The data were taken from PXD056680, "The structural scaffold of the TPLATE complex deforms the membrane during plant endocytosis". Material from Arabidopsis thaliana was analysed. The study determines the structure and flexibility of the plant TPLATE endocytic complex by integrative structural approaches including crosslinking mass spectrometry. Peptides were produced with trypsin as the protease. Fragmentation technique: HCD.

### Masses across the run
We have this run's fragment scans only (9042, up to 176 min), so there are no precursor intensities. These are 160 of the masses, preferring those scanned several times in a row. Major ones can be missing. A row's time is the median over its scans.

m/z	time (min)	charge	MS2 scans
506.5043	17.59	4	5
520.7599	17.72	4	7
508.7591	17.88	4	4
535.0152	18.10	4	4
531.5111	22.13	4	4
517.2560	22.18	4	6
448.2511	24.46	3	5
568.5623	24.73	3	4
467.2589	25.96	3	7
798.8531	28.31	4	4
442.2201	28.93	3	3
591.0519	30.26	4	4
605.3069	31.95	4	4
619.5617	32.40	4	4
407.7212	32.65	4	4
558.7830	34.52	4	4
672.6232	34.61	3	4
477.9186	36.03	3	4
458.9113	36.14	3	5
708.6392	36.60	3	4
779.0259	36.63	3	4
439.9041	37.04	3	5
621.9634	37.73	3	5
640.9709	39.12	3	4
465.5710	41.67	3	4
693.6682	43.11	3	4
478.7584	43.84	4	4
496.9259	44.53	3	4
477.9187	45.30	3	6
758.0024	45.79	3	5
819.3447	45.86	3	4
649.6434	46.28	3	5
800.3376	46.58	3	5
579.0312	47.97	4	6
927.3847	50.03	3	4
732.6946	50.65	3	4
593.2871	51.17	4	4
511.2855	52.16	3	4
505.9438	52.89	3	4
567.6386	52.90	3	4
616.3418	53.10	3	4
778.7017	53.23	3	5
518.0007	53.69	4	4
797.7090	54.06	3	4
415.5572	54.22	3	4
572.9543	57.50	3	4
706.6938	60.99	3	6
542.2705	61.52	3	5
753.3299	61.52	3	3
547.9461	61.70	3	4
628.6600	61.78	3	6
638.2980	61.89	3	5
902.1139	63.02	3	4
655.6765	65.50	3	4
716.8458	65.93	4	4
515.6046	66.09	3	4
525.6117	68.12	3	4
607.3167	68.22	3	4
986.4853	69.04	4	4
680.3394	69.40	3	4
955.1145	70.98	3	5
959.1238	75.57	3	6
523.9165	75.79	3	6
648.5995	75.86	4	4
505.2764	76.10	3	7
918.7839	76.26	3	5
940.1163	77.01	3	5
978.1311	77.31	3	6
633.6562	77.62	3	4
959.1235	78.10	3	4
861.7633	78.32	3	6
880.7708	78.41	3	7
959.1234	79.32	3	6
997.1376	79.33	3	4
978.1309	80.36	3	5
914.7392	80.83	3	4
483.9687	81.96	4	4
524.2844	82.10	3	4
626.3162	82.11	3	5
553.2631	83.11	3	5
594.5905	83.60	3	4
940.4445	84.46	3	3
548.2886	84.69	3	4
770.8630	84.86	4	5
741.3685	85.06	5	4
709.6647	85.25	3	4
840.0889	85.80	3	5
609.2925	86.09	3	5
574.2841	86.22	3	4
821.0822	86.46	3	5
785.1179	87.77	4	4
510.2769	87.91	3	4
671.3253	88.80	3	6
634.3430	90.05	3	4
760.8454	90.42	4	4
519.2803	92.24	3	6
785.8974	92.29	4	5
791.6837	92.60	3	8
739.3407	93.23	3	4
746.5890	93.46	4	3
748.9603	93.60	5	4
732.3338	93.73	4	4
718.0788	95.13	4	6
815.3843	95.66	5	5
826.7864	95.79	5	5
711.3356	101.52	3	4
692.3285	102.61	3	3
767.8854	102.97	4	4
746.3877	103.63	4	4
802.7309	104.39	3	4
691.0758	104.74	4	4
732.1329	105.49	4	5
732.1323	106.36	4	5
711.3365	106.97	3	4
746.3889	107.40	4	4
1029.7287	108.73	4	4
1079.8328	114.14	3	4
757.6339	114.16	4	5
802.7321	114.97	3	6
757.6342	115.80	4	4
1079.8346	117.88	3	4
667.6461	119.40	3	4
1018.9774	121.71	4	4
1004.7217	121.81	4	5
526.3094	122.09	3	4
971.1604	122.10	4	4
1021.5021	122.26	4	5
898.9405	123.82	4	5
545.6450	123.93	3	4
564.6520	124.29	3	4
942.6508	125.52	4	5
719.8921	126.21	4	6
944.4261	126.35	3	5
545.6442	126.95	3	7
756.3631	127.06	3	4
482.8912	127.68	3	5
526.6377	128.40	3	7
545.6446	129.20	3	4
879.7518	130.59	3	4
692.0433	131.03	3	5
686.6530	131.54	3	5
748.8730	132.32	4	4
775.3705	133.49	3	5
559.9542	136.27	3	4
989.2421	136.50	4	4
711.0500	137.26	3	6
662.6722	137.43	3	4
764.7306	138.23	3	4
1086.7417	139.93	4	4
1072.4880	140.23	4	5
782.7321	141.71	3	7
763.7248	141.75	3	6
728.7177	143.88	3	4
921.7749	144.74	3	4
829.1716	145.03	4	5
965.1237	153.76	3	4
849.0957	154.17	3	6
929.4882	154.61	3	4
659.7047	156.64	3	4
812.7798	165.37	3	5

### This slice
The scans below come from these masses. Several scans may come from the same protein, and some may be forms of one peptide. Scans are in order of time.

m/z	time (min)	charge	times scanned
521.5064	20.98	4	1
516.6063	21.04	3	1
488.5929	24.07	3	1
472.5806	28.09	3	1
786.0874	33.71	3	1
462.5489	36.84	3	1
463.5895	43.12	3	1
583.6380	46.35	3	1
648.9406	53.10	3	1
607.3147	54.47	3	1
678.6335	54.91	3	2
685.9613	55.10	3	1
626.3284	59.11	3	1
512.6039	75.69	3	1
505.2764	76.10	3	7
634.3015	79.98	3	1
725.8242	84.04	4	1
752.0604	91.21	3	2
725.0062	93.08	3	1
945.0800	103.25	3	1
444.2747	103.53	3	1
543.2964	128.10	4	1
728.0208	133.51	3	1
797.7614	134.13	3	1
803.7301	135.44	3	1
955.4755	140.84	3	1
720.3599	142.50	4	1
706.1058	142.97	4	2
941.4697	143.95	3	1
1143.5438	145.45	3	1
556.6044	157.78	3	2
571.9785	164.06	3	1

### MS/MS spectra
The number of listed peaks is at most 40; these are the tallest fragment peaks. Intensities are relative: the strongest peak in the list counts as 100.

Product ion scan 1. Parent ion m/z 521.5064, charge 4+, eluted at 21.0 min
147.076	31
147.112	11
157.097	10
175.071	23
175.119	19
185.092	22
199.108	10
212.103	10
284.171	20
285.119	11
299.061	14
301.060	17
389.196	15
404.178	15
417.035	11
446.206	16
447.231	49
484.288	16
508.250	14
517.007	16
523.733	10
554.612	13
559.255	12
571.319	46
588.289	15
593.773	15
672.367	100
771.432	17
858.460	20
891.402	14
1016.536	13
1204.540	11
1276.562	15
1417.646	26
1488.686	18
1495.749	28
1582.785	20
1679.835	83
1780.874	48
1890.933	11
First choice: SSQTPSPSHSASASVTSSLHK
Chance of being right: 99%
From: Histone acetyltransferase GCN5 (HAG1, Q9AR19)
Labelled peaks:
147.112 → y1 +K
284.171 → y2 +H
484.288 → y4 +SL
571.319 → y5 +S
672.367 → y6 +T
771.432 → y7 +V
858.460 → y8 +S
1016.536 → y10 +SA
1495.749 → y15
1582.785 → y16 +S
1679.835 → y17 +P
1780.874 → y18 +T
175.071 → b2 +SS
404.178 → b4 +QT
1890.933 → y19-H2O
285.119 → b3-H2O
891.402 → b9-H2O
446.206 → b9-H2O^2
147.076 → a2
517.007 → prec-H2O^4
157.097 → internal PS-CO
185.092 → internal PS
199.108 → internal TP

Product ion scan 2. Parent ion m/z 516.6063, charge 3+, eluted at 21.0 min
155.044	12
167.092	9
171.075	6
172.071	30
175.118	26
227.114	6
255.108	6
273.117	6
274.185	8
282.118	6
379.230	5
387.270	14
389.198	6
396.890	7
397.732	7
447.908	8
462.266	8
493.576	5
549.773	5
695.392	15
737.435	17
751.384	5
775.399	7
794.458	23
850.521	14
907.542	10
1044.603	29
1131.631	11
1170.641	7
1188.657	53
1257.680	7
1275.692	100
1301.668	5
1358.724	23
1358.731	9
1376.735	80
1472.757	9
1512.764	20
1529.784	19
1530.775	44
First choice: GNTSGSHIVNH[Carbamidomethyl]LVR
Chance of being right: 75%
Lower-ranked matches: anything else (25%)
From: Regulator of nonsense transcripts 1 homolog (UPF1, Q9FJR0), if the peptide is right
Labelled peaks:
175.118 → y1 +R
274.185 → y2 +V
387.270 → y3 +L
695.392 → y5 +NH[Carbamidomethyl]
794.458 → y6 +V
397.732 → y6^2
907.542 → y7 +I
1044.603 → y8 +H
1131.631 → y9 +S
1188.657 → y10 +G
1275.692 → y11 +S
1376.735 → y12 +T
172.071 → b2 +GN
273.117 → b3 +T
1170.641 → y10-H2O
1257.680 → y11-H2O
1358.731 → y12-H2O
1472.757 → y13-H2O
155.044 → b2-NH3
255.108 → b3-H2O
282.118 → internal GSH

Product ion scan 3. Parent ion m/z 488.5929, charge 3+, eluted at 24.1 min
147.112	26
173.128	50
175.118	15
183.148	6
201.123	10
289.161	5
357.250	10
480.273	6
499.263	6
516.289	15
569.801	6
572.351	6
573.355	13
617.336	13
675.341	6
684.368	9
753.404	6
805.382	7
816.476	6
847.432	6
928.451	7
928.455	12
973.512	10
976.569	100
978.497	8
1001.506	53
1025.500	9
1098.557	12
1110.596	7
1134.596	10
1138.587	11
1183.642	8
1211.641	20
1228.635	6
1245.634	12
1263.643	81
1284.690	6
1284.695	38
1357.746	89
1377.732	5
First choice: SIERPTYTNLNR
Chance of being right: 99%
From: Tubulin alpha-2 chain (TUBA2, B9DGT7)
Labelled peaks:
175.118 → y1 +R
289.161 → y2 +N
516.289 → y4 +NL
617.336 → y5 +T
978.497 → y8 +PTY
1134.596 → y9 +R
1263.643 → y10 +E
201.123 → b2 +SI
684.368 → b6
847.432 → b7 +Y
499.263 → y4-NH3
1245.634 → y10-H2O
173.128 → a2

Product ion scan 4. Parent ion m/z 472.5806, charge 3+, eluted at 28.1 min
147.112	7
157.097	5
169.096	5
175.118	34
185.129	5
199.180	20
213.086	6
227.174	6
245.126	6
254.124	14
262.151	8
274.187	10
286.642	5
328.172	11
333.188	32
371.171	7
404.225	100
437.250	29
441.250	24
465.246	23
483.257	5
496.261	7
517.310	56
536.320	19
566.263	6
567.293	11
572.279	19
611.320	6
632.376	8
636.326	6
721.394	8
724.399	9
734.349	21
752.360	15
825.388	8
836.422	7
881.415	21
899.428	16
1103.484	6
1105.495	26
First choice: EGKPAPDGFLAASR
Chance of being right: 99%
From: (DL)-glycerol-3-phosphatase 1, mitochondrial (GPP1, F4JTE7)
Labelled peaks:
175.118 → y1 +R
262.151 → y2 +S
333.188 → y3 +A
404.225 → y4 +A
517.310 → y5 +L
721.394 → y7 +GF
836.422 → y8 +D
483.257 → b5
752.360 → b8 +PDG
899.428 → b9 +F
245.126 → y2-NH3
465.246 → b5-H2O
734.349 → b8-H2O
881.415 → b9-H2O
169.096 → internal PA
185.129 → internal LA
213.086 → internal PD

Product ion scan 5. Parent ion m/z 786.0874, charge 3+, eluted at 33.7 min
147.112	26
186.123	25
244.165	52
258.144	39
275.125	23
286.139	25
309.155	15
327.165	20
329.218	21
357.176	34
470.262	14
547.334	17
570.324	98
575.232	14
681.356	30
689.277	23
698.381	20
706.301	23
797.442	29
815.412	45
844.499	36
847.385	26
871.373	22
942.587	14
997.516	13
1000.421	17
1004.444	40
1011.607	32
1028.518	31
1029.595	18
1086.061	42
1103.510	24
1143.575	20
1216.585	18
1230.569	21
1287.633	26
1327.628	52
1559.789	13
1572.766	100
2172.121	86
First choice: unidentified

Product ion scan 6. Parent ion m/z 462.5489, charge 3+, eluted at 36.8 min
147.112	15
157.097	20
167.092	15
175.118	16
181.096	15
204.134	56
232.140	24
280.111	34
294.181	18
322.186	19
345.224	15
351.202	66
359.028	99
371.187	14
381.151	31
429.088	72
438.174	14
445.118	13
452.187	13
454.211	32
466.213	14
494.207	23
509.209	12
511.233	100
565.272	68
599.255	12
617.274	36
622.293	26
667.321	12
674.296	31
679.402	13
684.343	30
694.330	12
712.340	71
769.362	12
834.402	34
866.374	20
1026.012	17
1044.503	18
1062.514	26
First choice: no peptide assigned

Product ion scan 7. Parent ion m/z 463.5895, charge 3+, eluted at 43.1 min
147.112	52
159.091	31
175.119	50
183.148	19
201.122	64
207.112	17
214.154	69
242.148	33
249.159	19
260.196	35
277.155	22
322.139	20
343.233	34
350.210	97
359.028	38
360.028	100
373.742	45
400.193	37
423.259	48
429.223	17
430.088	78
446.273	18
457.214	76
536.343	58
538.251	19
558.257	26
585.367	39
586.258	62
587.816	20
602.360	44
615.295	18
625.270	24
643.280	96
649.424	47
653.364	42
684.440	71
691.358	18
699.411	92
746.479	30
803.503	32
First choice: RENGEGPLIYLK
Chance of being right: 99%
From: Tryptophan synthase beta chain 1, chloroplastic (TSB1, P14671) (or a close relative)
Labelled peaks:
147.112 → y1 +K
260.196 → y2 +L
423.259 → y3 +Y
536.343 → y4 +I
649.424 → y5 +L
746.479 → y6 +P
373.742 → y6^2
803.503 → y7 +G
400.193 → b3 +REN
457.214 → b4 +G
586.258 → b5 +E
643.280 → b6 +G
322.139 → b6^2
625.270 → b6-H2O

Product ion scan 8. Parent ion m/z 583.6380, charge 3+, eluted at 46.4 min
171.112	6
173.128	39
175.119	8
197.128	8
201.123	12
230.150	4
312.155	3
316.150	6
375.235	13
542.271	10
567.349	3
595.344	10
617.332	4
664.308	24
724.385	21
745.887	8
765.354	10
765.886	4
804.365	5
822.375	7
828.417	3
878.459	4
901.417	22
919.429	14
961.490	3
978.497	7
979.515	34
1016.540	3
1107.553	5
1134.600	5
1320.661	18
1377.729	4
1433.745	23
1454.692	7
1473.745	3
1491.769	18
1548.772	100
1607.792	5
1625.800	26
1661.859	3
First choice: SLDIE[Carbamidomethyl]RPTYTNLNR
Chance of being right: 70%
Lower-ranked matches: anything else (30%)
From: Tubulin alpha-5 chain (TUBA5, B9DHQ0), if the peptide is right
Labelled peaks:
175.119 → y1 +R
617.332 → y5
978.497 → y8 +PTY
1134.600 → y9 +R
1320.661 → y10 +E[Carbamidomethyl]
1433.745 → y11 +I
1548.772 → y12 +D
1661.859 → y13 +L
201.123 → b2 +SL
316.150 → b3 +D
765.886 → y12-H2O^2
173.128 → a2

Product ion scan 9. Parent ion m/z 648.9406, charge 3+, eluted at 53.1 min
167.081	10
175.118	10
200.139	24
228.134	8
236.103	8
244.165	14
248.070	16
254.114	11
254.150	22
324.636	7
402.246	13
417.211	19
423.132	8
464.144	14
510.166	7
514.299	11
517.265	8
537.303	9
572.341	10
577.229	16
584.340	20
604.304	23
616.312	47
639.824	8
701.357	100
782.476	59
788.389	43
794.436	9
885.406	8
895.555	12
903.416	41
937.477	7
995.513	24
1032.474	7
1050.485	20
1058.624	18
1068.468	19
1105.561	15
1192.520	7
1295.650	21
First choice: C[Carbamidomethyl]SSEIASC[Carbamidomethyl]FDSPSDNLR
Chance of being right: 99%
From: Protein TPLATE (TPLATE, F4J8D3)
Labelled peaks:
175.118 → y1 +R
402.246 → y3 +NL
604.304 → y5 +SD
701.357 → y6 +P
788.389 → y7 +S
903.416 → y8 +D
1050.485 → y9 +F
248.070 → b2 +C[Carbamidomethyl]S
464.144 → b4 +SE
577.229 → b5 +I
885.406 → y8-H2O
1032.474 → y9-H2O
200.139 → internal NL-CO
228.134 → internal NL
423.132 → internal C[Carbamidomethyl]FD
510.166 → internal SC[Carbamidomethyl]FD

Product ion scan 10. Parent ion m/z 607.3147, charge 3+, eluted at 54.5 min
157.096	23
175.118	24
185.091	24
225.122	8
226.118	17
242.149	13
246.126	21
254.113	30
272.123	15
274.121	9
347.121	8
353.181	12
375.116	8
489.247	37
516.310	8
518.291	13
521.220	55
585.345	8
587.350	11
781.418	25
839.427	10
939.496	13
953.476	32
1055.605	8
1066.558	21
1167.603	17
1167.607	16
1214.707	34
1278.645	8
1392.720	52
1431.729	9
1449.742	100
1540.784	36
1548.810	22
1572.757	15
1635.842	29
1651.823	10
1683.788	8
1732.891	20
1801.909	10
First choice: SPSVGPQTLGDH[Carbamidomethyl]AILDR
Chance of being right: 70%
Lower-ranked matches: anything else (30%)
From: Protein PHYTOCHROME-DEPENDENT LATE-FLOWERING (PHL, F4IDB2), if the peptide is right
Labelled peaks:
175.118 → y1 +R
516.310 → y4 +ILD
587.350 → y5 +A
953.476 → y8 +GDH[Carbamidomethyl]
1066.558 → y9 +L
1167.607 → y10 +T
1392.720 → y12 +PQ
1449.742 → y13 +G
1548.810 → y14 +V
1635.842 → y15 +S
1732.891 → y16 +P
185.091 → b2 +SP
272.123 → b3 +S
1278.645 → y11-NH3
1431.729 → y13-H2O
254.113 → b3-H2O
353.181 → b4-H2O
157.096 → a2
226.118 → internal PQ

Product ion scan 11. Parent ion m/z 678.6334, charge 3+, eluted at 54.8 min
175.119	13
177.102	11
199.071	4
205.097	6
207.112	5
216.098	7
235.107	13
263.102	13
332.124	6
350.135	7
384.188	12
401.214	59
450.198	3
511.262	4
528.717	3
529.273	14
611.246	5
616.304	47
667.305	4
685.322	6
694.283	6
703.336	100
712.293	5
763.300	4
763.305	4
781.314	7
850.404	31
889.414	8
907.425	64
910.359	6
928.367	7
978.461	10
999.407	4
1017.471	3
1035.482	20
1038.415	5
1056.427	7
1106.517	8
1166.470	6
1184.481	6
First choice: FDSFNTSEAGAGFSSQPER
Chance of being right: 99%
From: Calcium-binding EF hand family protein (ATEH1, Q9LM78)
Labelled peaks:
175.119 → y1 +R
401.214 → y3 +PE
529.273 → y4 +Q
616.304 → y5 +S
703.336 → y6 +S
850.404 → y7 +F
907.425 → y8 +G
978.461 → y9 +A
1035.482 → y10 +G
1106.517 → y11 +A
263.102 → b2 +FD
350.135 → b3 +S
611.246 → b5 +FN
712.293 → b6 +T
928.367 → b8 +SE
999.407 → b9 +A
1056.427 → b10 +G
1184.481 → b12 +AG
384.188 → y3-NH3
511.262 → y4-H2O
685.322 → y6-H2O
889.414 → y8-H2O
1017.471 → y10-H2O
332.124 → b3-H2O
694.283 → b6-H2O
781.314 → b7-H2O
910.359 → b8-H2O
1038.415 → b10-H2O
1166.470 → b12-H2O
235.107 → a2
177.102 → internal GF-CO
205.097 → internal GF
216.098 → internal NT
450.198 → internal SFNT

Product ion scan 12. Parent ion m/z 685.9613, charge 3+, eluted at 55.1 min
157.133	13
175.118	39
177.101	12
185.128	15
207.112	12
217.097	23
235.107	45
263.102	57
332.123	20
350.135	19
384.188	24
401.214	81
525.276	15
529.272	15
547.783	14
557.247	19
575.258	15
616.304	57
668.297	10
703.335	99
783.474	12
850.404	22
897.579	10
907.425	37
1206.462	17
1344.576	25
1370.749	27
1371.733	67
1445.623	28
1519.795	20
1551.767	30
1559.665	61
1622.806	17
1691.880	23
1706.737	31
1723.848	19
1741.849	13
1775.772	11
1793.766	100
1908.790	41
Relative to scan 11, the neutral mass is about 21.98 Da heavier. The peaks in common include that scan's b3, y1, y3, y4, y5, y6, y7 and y8. Moved by the same mass: that scan's b12 to 1206.462.
First choice: FDSFNTSEAGAGFSSQPER + a sodium ion in place of a proton (+21.982 Da) (site open)
Chance of being right: 90%
From: Calcium-binding EF hand family protein (ATEH1, Q9LM78)
Labelled peaks:
175.118 → y1 +R
401.214 → y3 +PE
529.272 → y4 +Q
616.304 → y5 +S
703.335 → y6 +S
850.404 → y7 +F
907.425 → y8 +G
1344.576 → y13
1445.623 → y14 +T
1559.665 → y15 +N
1706.737 → y16 +F
1793.766 → y17 +S
1908.790 → y18 +D
263.102 → b2 +FD
350.135 → b3 +S
1206.462 → b12
384.188 → y3-NH3
332.123 → b3-H2O
235.107 → a2

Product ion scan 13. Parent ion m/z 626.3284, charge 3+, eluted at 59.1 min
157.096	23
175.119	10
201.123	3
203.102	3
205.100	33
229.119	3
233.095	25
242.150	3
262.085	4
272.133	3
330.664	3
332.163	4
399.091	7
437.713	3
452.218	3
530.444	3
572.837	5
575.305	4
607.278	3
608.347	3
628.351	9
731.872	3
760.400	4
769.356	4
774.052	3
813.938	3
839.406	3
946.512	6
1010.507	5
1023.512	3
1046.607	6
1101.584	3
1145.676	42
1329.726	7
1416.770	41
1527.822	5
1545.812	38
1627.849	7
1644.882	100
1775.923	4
First choice: TMVESNLRPNLAVYNR
Chance of being right: 99%
From: Pentatricopeptide repeat-containing protein At3g49240, mitochondrial (EMB1796, Q9M3A8)
Labelled peaks:
175.119 → y1 +R
946.512 → y8
608.347 → y10^2 +LR
1329.726 → y11 +N
1416.770 → y12 +S
1545.812 → y13 +E
1644.882 → y14 +V
1775.923 → y15 +M
233.095 → b2 +TM
332.163 → b3 +V
272.133 → y2-NH3
1627.849 → y14-NH3
813.938 → y14-H2O^2
1010.507 → b9-H2O
205.100 → a2
201.123 → internal VE-CO
229.119 → internal VE

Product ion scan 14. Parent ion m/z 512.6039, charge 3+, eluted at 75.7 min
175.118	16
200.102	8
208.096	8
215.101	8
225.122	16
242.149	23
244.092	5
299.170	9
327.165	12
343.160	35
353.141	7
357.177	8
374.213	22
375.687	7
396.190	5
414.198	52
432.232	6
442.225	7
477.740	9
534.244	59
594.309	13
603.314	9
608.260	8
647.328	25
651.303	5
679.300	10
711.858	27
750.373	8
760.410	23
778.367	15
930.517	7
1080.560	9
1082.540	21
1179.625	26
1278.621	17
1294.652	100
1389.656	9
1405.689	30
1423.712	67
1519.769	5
First choice: no reliable match

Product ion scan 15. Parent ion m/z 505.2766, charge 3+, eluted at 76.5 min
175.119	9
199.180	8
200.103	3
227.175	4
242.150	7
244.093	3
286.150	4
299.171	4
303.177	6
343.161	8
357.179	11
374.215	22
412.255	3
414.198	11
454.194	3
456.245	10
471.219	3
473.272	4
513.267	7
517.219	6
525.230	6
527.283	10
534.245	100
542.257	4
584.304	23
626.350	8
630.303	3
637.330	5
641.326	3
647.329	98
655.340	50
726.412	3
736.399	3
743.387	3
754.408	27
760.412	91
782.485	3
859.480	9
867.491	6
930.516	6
First choice: LQDVQAVLLC[Carbamidomethyl]AQR
Chance of being right: 99%
From: Protein TPLATE (TPLATE, F4J8D3)
Labelled peaks:
175.119 → y1 +R
303.177 → y2 +Q
374.215 → y3 +A
534.245 → y4 +C[Carbamidomethyl]
647.329 → y5 +L
760.412 → y6 +L
859.480 → y7 +V
930.516 → y8 +A
242.150 → b2 +LQ
357.179 → b3 +D
456.245 → b4 +V
584.304 → b5 +Q
655.340 → b6 +A
754.408 → b7 +V
867.491 → b8 +L
286.150 → y2-NH3
517.219 → y4-NH3
630.303 → y5-NH3
743.387 → y6-NH3
637.330 → b6-H2O
736.399 → b7-H2O
726.412 → a7
199.180 → internal LL-CO
200.103 → internal QA
227.175 → internal LL
244.093 → internal QD
299.171 → internal VQA
343.161 → internal QDV
412.255 → internal QAVL
414.198 → internal DVQA
471.219 → internal QDVQ

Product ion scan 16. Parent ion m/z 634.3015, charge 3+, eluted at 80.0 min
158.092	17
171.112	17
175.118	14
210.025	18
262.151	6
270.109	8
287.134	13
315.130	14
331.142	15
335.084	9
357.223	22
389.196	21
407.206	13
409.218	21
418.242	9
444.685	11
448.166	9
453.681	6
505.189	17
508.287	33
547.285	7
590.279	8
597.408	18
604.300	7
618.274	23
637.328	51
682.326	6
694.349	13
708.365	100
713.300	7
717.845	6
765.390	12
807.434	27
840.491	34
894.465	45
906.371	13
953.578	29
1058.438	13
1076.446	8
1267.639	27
First choice: unassigned

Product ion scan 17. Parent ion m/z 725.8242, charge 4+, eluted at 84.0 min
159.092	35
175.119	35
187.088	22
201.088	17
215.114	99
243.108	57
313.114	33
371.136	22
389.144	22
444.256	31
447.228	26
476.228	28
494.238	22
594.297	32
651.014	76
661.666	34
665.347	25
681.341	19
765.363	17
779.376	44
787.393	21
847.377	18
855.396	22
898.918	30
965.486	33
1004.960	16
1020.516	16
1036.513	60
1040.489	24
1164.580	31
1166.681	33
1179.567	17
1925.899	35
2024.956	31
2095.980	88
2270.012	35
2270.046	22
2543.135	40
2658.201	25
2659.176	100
First choice: NAGSDLSC[Carbamidomethyl]LSWETEATNLDEFQSVAR
Chance of being right: 60%
Lower-ranked matches: anything else (40%)
From: DDT domain-containing protein DDR4 (At5g25580, A0A178UG69), if the peptide is right
Labelled peaks:
175.119 → y1 +R
476.228 → y8^2
855.396 → y15^2
2095.980 → y18 +LSW
2658.201 → y23
243.108 → b3 +NAG
313.114 → b4-NH3
215.114 → a3
159.092 → imm W

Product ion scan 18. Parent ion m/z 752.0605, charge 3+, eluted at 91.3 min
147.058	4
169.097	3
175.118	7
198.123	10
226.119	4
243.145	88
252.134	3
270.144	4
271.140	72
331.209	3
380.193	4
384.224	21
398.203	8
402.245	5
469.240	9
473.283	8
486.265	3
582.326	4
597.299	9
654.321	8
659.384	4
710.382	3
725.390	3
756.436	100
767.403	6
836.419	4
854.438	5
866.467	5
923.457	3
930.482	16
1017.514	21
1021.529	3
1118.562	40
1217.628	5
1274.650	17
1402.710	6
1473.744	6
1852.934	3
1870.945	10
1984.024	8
First choice: GIAFAAKPLETSYFQVENIR
Chance of being right: 35%
Lower-ranked matches: anything else (65%)
From: Probable transcriptional regulator ycf27 (AXX17_ATUG04740, A0A178U754), if the peptide is right
Labelled peaks:
175.118 → y1 +R
402.245 → y3 +NI
659.384 → b7
756.436 → b8 +P
1852.934 → b17

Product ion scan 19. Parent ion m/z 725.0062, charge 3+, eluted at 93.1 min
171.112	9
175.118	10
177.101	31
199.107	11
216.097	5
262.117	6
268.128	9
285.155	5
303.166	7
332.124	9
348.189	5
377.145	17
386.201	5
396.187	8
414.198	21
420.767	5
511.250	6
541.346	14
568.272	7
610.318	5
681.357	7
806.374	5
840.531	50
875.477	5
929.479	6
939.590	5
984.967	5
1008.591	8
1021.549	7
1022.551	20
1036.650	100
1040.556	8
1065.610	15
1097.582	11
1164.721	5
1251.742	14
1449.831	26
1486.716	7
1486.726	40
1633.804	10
First choice: [Carbamidomethyl]-FGDYFPGTGHIQDIGYGSGK
Chance of being right: 35%
Lower-ranked matches: anything else (65%)
From: Histone deacetylase 19 (HDA19, O22446), if the peptide is right
Labelled peaks:
348.189 → y4
511.250 → y5 +Y
568.272 → y6 +G
681.357 → y7 +I
1486.726 → y15
1633.804 → y16 +F
984.967 → y19^2 +GDY
262.117 → b2 +[Carbamidomethyl]-FG
377.145 → b3 +D
177.101 → a1
216.097 → internal GTG
414.198 → internal QDIG

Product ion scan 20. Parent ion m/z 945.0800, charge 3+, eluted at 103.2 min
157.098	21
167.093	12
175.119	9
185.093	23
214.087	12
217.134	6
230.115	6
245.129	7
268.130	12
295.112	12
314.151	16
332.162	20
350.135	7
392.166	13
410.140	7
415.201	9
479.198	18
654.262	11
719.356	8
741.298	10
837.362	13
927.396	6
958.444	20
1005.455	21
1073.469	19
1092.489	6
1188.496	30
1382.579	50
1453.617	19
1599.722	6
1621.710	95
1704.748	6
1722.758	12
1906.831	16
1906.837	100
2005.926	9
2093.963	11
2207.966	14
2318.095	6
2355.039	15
First choice: SPFM[Oxidation]FDSVPSTPAAH[Carbamidomethyl]DDFSNNSFSR
Chance of being right: 90%
From: Calcium-binding EF hand family protein (AN1_LOCUS2300, A0A654ECX6)
Labelled peaks:
175.119 → y1 +R
958.444 → y8
1073.469 → y9 +D
1188.496 → y10 +D
1382.579 → y11 +H[Carbamidomethyl]
1453.617 → y12 +A
1621.710 → y14 +PA
1722.758 → y15 +T
1906.831 → y17 +PS
2005.926 → y18 +V
2207.966 → y20 +DS
2355.039 → y21 +F
185.093 → b2 +SP
332.162 → b3 +F
479.198 → b4 +M[Oxidation]
741.298 → b6 +FD
927.396 → b8 +SV
1704.748 → y15-H2O
314.151 → b3-H2O
415.201 → b4-CH4SO
157.098 → a2
217.134 → internal PF-CO
245.129 → internal PF
295.112 → internal FM[Oxidation]
350.135 → internal FDS
392.166 → internal PFM[Oxidation]
410.140 → internal M[Oxidation]FD
654.262 → internal PFM[Oxidation]FD

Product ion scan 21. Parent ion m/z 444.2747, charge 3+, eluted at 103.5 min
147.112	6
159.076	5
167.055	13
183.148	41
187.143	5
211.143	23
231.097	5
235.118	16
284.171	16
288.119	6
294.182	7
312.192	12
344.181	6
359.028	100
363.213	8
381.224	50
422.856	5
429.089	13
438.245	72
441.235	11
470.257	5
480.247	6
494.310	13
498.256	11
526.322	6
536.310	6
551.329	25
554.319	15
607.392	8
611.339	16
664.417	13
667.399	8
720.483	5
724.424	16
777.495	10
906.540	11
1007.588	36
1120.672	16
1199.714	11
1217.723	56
First choice: IPLTE[Carbamidomethyl]LLLPHK
Chance of being right: 30%
Lower-ranked matches: IPLTELLLPH[Carbamidomethyl]K (5%); anything else (65%)
From: Protein TPLATE (TPLATE, F4J8D3), if the peptide is right
Labelled peaks, taking the likeliest candidate:
147.112 → y1 +K
284.171 → y2 +H
381.224 → y3 +P
494.310 → y4 +L
607.392 → y5 +L
720.483 → y6 +L
906.540 → y7 +E[Carbamidomethyl]
1007.588 → y8 +T
1120.672 → y9 +L
1217.723 → y10 +P
211.143 → b2 +IP
611.339 → b5 +LTE[Carbamidomethyl]
724.424 → b6 +L
363.213 → y3-H2O
1199.714 → y10-H2O
183.148 → a2
235.118 → internal PH
288.119 → internal TE[Carbamidomethyl]
294.182 → internal PLT-H2O
312.192 → internal PLT
498.256 → internal PLTE[Carbamidomethyl]
526.322 → internal E[Carbamidomethyl]LLL

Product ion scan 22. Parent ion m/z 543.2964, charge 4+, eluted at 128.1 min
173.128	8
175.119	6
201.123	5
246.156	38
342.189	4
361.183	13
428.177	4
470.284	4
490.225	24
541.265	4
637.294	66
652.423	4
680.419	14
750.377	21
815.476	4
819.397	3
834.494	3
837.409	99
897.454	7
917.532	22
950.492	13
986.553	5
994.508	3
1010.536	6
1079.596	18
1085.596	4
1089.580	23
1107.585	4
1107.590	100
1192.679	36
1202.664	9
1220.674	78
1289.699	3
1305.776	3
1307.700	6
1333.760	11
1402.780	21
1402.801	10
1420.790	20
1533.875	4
First choice: RGQKPLPGTD[Carbamidomethyl]IISLFEDAR
Chance of being right: 75%
Lower-ranked matches: anything else (25%)
From: Protein TPLATE (TPLATE, F4J8D3), if the peptide is right
Labelled peaks:
175.119 → y1 +R
246.156 → y2 +A
361.183 → y3 +D
490.225 → y4 +E
637.294 → y5 +F
750.377 → y6 +L
837.409 → y7 +S
950.492 → y8 +I
342.189 → b3 +RGQ
470.284 → b4 +K
680.419 → b6 +PL
834.494 → b8 +PG
1107.590 → b10 +TD[Carbamidomethyl]
1220.674 → b11 +I
1333.760 → b12 +I
1420.790 → b13 +S
1533.875 → b14 +L
819.397 → y7-H2O
917.532 → b9-H2O
1089.580 → b10-H2O
1202.664 → b11-H2O
1402.780 → b13-H2O
652.423 → a6
1079.596 → a10
1192.679 → a11
173.128 → internal IS-CO
201.123 → internal IS
428.177 → internal PGTD[Carbamidomethyl]
541.265 → internal PGTD[Carbamidomethyl]I

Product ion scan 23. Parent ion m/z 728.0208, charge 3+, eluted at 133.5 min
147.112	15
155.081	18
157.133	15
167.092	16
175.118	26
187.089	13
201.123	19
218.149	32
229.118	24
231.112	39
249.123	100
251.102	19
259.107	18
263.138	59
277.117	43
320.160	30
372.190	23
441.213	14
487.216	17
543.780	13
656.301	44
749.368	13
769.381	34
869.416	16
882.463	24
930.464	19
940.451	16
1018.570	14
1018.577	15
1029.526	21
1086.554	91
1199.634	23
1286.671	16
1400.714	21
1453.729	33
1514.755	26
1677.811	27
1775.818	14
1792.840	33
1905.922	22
First choice: EFLDYNNSIGFIIH[Carbamidomethyl]EDAK
Chance of being right: 60%
Lower-ranked matches: EFLDYNNSIGFIIHE[Carbamidomethyl]DAK (15%); anything else (25%)
From: Eukaryotic translation initiation factor 4E-1 (EIF4E1, O23252), if the peptide is right
Labelled peaks, taking the likeliest candidate:
147.112 → y1 +K
218.149 → y2 +A
167.092 → y3^2 +D
656.301 → y5 +H[Carbamidomethyl]E
769.381 → y6 +I
882.463 → y7 +I
1029.526 → y8 +F
1086.554 → y9 +G
543.780 → y9^2
1199.634 → y10 +I
1286.671 → y11 +S
1400.714 → y12 +N
1514.755 → y13 +N
1677.811 → y14 +Y
1792.840 → y15 +D
1905.922 → y16 +L
277.117 → b2 +EF
201.123 → y2-NH3
749.368 → y13-NH3^2
1775.818 → y15-NH3
259.107 → b2-H2O
372.190 → b3-H2O
487.216 → b4-H2O
249.123 → a2
229.118 → internal LD

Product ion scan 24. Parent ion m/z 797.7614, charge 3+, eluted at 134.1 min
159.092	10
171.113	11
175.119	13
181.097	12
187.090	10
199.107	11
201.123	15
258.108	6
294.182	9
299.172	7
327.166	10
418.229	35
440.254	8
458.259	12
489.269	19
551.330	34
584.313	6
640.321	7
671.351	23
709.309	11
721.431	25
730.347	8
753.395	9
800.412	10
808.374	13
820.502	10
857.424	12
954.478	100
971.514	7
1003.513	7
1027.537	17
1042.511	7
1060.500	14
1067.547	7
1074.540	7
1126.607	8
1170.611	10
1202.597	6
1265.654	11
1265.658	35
First choice: IGSSLIAQAADVPTLPWSGSH[Carbamidomethyl]VK
Chance of being right: 35%
Lower-ranked matches: anything else (65%)
From: Acetyl-CoA carboxylase 2 (ACC2, F4I1L3) (or a close relative), if the peptide is right
Labelled peaks:
584.313 → y5
671.351 → y6 +S
857.424 → y7 +W
954.478 → y8 +P
1265.658 → y11 +PTL
171.113 → b2 +IG
458.259 → b5 +SSL
1027.537 → b11
1126.607 → b12 +V
327.166 → b4-H2O
181.097 → internal PT-H2O
199.107 → internal PT
201.123 → internal SL
258.108 → internal AAD
159.092 → imm W

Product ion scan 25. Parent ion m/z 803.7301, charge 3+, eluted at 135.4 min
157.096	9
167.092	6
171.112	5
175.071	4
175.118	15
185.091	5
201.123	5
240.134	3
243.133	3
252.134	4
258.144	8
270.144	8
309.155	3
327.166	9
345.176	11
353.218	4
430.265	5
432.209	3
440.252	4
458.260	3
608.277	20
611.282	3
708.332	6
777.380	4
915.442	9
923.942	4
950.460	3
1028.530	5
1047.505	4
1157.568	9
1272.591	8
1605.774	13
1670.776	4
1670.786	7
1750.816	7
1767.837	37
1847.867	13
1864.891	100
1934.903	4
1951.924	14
First choice: SSLGLSPPGNNLDELLH[Carbamidomethyl]GNFDR
Chance of being right: 70%
Lower-ranked matches: anything else (30%)
From: RAF-like serine/threonine-protein kinase 24 (RAF24, O64768), if the peptide is right
Labelled peaks:
175.118 → y1 +R
608.277 → y5
915.442 → y7 +LH[Carbamidomethyl]
1028.530 → y8 +L
1157.568 → y9 +E
1272.591 → y10 +D
1670.786 → y14
1767.837 → y15 +P
1864.891 → y16 +P
1951.924 → y17 +S
175.071 → b2 +SS
345.176 → b4 +LG
458.260 → b5 +L
1750.816 → y15-NH3
1847.867 → y16-NH3
923.942 → y16-H2O^2
1934.903 → y17-NH3
270.144 → b3-H2O
327.166 → b4-H2O
440.252 → b5-H2O
430.265 → a5
157.096 → internal SP-CO
171.112 → internal LG
185.091 → internal SP
201.123 → internal SL
240.134 → internal SLG-H2O
243.133 → internal EL
252.134 → internal PPG
258.144 → internal SLG

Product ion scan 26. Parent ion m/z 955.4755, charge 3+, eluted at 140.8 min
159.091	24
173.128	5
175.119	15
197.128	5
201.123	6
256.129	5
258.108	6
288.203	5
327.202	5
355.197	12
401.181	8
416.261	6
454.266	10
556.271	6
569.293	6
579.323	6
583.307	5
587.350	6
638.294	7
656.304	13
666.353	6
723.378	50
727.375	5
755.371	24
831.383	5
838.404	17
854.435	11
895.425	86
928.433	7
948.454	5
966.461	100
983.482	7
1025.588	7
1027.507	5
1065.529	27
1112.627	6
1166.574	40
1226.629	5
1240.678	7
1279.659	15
First choice: not identified

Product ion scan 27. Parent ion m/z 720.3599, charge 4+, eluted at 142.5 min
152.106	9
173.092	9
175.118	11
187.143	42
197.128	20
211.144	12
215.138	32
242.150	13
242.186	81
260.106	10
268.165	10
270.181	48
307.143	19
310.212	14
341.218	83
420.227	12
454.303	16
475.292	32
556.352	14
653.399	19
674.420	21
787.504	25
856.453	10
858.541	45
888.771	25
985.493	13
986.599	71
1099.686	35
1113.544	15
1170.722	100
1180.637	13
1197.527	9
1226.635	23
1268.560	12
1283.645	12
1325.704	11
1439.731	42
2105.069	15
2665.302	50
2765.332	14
First choice: unknown

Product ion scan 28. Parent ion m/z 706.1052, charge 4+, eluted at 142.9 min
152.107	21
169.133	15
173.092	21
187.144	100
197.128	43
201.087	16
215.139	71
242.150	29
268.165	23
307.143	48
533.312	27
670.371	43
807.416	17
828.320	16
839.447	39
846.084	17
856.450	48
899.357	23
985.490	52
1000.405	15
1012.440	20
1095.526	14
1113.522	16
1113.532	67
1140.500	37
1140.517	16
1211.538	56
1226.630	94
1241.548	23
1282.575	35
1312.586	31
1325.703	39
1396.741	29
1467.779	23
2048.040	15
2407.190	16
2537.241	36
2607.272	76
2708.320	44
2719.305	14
First choice: LTAEETEHMALQAAVLQEWHILC[Carbamidomethyl]K
Chance of being right: 99%
From: Protein TPLATE (TPLATE, F4J8D3)
Labelled peaks:
307.143 → y2 +C[Carbamidomethyl]K
533.312 → y4 +IL
670.371 → y5 +H
856.450 → y6 +W
985.490 → y7 +E
1226.630 → y9 +LQ
1325.703 → y10 +V
1396.741 → y11 +A
1467.779 → y12 +A
2048.040 → y17
2407.190 → y20 +ETE
846.084 → y21^3 +E
2607.272 → y22 +A
2708.320 → y23 +T
215.139 → b2 +LT
197.128 → b2-H2O
268.165 → b3-H2O
187.144 → a2
173.092 → internal TA
201.087 → internal AE
242.150 → internal LQ

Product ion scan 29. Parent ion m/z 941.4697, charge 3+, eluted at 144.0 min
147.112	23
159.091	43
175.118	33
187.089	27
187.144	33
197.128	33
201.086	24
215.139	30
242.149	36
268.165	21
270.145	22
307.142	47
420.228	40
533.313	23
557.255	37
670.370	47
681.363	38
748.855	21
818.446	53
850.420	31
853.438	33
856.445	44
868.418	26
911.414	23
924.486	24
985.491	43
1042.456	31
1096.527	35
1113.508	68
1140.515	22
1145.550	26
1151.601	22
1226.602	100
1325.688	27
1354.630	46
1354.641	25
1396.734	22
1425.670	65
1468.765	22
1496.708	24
First choice: LTAEETEHMALQAAVLQEWHILC[Carbamidomethyl]K at M+1
Chance of being right: 95%
From: Protein TPLATE (TPLATE, F4J8D3)
Labelled peaks:
147.112 → y1 +K
307.142 → y2 +C[Carbamidomethyl]
420.228 → y3 +L
533.313 → y4 +I
670.370 → y5 +H
856.445 → y6 +W
985.491 → y7 +E
1325.688 → y10 +VLQ
1396.734 → y11 +A
1354.641 → y23^2
215.139 → b2 +LT
911.414 → b8
1042.456 → b9 +M
557.255 → b10^2 +A
1354.630 → b12 +LQ
1425.670 → b13 +A
1496.708 → b14 +A
748.855 → b14^2
1096.527 → y8-NH3
197.128 → b2-H2O
268.165 → b3-H2O
187.144 → a2
201.086 → internal AE
242.149 → internal LQ
159.091 → imm W

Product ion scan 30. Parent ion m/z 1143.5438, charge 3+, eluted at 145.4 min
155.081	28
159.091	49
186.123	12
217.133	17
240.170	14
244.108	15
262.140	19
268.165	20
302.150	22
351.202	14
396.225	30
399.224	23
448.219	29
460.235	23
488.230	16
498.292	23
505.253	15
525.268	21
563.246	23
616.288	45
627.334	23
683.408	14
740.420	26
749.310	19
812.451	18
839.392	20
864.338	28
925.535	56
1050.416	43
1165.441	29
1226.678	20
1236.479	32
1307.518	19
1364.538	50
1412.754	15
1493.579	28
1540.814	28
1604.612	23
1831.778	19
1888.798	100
First choice: GKPTSLVELPFGWQPGIQEGAADWDE[Carbamidomethyl]DWDK
Chance of being right: 70%
Lower-ranked matches: anything else (30%)
From: Calcium-binding EF hand family protein (AN1_LOCUS2300, A0A654ECX6), if the peptide is right
Labelled peaks:
262.140 → y2 +DK
448.219 → y3 +W
563.246 → y4 +D
749.310 → y5 +E[Carbamidomethyl]
864.338 → y6 +D
1050.416 → y7 +W
1165.441 → y8 +D
1236.479 → y9 +A
1307.518 → y10 +A
1364.538 → y11 +G
1493.579 → y12 +E
1888.798 → y16
186.123 → b2 +GK
683.408 → b7
812.451 → b8 +E
925.535 → b9 +L
1226.678 → b12 +PFG
1412.754 → b13 +W
1540.814 → b14 +Q
1604.612 → y13-NH3
155.081 → internal PG
244.108 → internal GW
268.165 → internal PGI
302.150 → internal PFG
396.225 → internal QPGI
399.224 → internal PTSL
488.230 → internal PFGW
498.292 → internal PTSLV
525.268 → internal PGIQE
616.288 → internal PFGWQ
627.334 → internal PTSLVE
159.091 → imm W

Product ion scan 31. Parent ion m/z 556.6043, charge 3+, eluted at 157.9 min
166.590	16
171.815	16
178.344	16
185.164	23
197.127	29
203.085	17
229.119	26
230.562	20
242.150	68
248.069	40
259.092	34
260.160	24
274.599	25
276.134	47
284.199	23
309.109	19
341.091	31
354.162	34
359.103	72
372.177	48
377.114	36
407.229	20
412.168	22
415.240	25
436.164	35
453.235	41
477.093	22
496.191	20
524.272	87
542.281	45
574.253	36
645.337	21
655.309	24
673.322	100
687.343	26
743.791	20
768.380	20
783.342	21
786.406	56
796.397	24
First choice: EELVAMLVESC[Carbamidomethyl]FQL
Chance of being right: 99%
From: Protein TPLATE (TPLATE, F4J8D3)
Labelled peaks:
260.160 → y2 +QL
407.229 → y3 +F
259.092 → b2 +EE
372.177 → b3 +L
542.281 → b5 +VA
673.322 → b6 +M
786.406 → b7 +L
242.150 → y2-H2O
354.162 → b3-H2O
453.235 → b4-H2O
524.272 → b5-H2O
655.309 → b6-H2O
203.085 → internal AM
229.119 → internal VE
248.069 → internal SC[Carbamidomethyl]
276.134 → internal FQ
284.199 → internal LVA
359.103 → internal ESC[Carbamidomethyl]-H2O
377.114 → internal ESC[Carbamidomethyl]
415.240 → internal LVAM
436.164 → internal C[Carbamidomethyl]FQ

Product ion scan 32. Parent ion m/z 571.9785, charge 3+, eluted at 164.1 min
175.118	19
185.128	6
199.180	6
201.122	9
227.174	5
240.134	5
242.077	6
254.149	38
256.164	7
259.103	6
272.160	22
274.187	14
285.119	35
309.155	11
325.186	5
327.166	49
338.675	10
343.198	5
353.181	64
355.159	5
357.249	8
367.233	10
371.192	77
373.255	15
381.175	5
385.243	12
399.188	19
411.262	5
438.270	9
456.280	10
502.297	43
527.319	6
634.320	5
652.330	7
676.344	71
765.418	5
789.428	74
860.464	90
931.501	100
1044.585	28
First choice: no peptide assigned

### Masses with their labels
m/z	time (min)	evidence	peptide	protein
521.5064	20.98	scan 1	SSQTPSPSHSASASVTSSLHK	HAG1
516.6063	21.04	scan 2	GNTSGSHIVNH[Carbamidomethyl]LVR (uncertain)	UPF1, if the peptide is right
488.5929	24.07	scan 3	SIERPTYTNLNR	TUBA2
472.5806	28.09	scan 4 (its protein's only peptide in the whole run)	EGKPAPDGFLAASR	GPP1 (rests on one peptide)
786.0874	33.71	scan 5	unknown	-
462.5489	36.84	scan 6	unknown	-
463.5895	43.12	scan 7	RENGEGPLIYLK	TSB1 (or a close relative)
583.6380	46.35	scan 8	SLDIE[Carbamidomethyl]RPTYTNLNR (uncertain)	TUBA5, if the peptide is right
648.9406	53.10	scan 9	C[Carbamidomethyl]SSEIASC[Carbamidomethyl]FDSPSDNLR	TPLATE
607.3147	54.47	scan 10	SPSVGPQTLGDH[Carbamidomethyl]AILDR (uncertain)	PHL, if the peptide is right
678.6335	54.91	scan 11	FDSFNTSEAGAGFSSQPER	ATEH1
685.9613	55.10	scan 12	FDSFNTSEAGAGFSSQPER with a sodium ion in place of a proton (+21.982 Da); the site is not settled	ATEH1
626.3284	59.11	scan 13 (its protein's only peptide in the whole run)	TMVESNLRPNLAVYNR	EMB1796 (rests on one peptide)
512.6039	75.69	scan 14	unknown	-
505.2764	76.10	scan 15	LQDVQAVLLC[Carbamidomethyl]AQR	TPLATE
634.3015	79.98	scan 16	unknown	-
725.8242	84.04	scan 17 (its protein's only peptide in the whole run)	NAGSDLSC[Carbamidomethyl]LSWETEATNLDEFQSVAR (uncertain)	DDT domain-containing protein DDR4 (A0A178UG69), if the peptide is right (rests on one peptide)
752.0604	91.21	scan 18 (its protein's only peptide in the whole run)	GIAFAAKPLETSYFQVENIR (only a guess)	Probable transcriptional regulator ycf27 (A0A178U754), if the peptide is right (rests on one peptide)
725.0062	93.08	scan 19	[Carbamidomethyl]-FGDYFPGTGHIQDIGYGSGK (only a guess)	HDA19, if the peptide is right
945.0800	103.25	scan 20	SPFM[Oxidation]FDSVPSTPAAH[Carbamidomethyl]DDFSNNSFSR	Calcium-binding EF hand family protein (A0A654ECX6)
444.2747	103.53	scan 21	IPLTE[Carbamidomethyl]LLLPHK (only a guess)	TPLATE, if the peptide is right
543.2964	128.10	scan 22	RGQKPLPGTD[Carbamidomethyl]IISLFEDAR (uncertain)	TPLATE, if the peptide is right
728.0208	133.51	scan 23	EFLDYNNSIGFIIH[Carbamidomethyl]EDAK (uncertain)	EIF4E1, if the peptide is right
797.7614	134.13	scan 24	IGSSLIAQAADVPTLPWSGSH[Carbamidomethyl]VK (only a guess)	ACC2 (or a close relative), if the peptide is right
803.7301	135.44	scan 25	SSLGLSPPGNNLDELLH[Carbamidomethyl]GNFDR (uncertain)	RAF24, if the peptide is right
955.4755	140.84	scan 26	unknown	-
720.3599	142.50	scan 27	unknown	-
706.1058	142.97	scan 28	LTAEETEHMALQAAVLQEWHILC[Carbamidomethyl]K	TPLATE
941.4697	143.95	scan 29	LTAEETEHMALQAAVLQEWHILC[Carbamidomethyl]K at M+1	TPLATE
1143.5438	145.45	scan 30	GKPTSLVELPFGWQPGIQEGAADWDE[Carbamidomethyl]DWDK (uncertain)	Calcium-binding EF hand family protein (A0A654ECX6), if the peptide is right
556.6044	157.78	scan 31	EELVAMLVESC[Carbamidomethyl]FQL	TPLATE
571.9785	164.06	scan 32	unknown	-

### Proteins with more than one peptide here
- Scans 9, 15, 28, 29 and 31: 4 peptides of Protein TPLATE (TPLATE, F4J8D3). These scans cover residues 116-132, 456-469, 636-648 and 1145-1168 of its 1176 residues. Scans 21 and 22 may belong here too.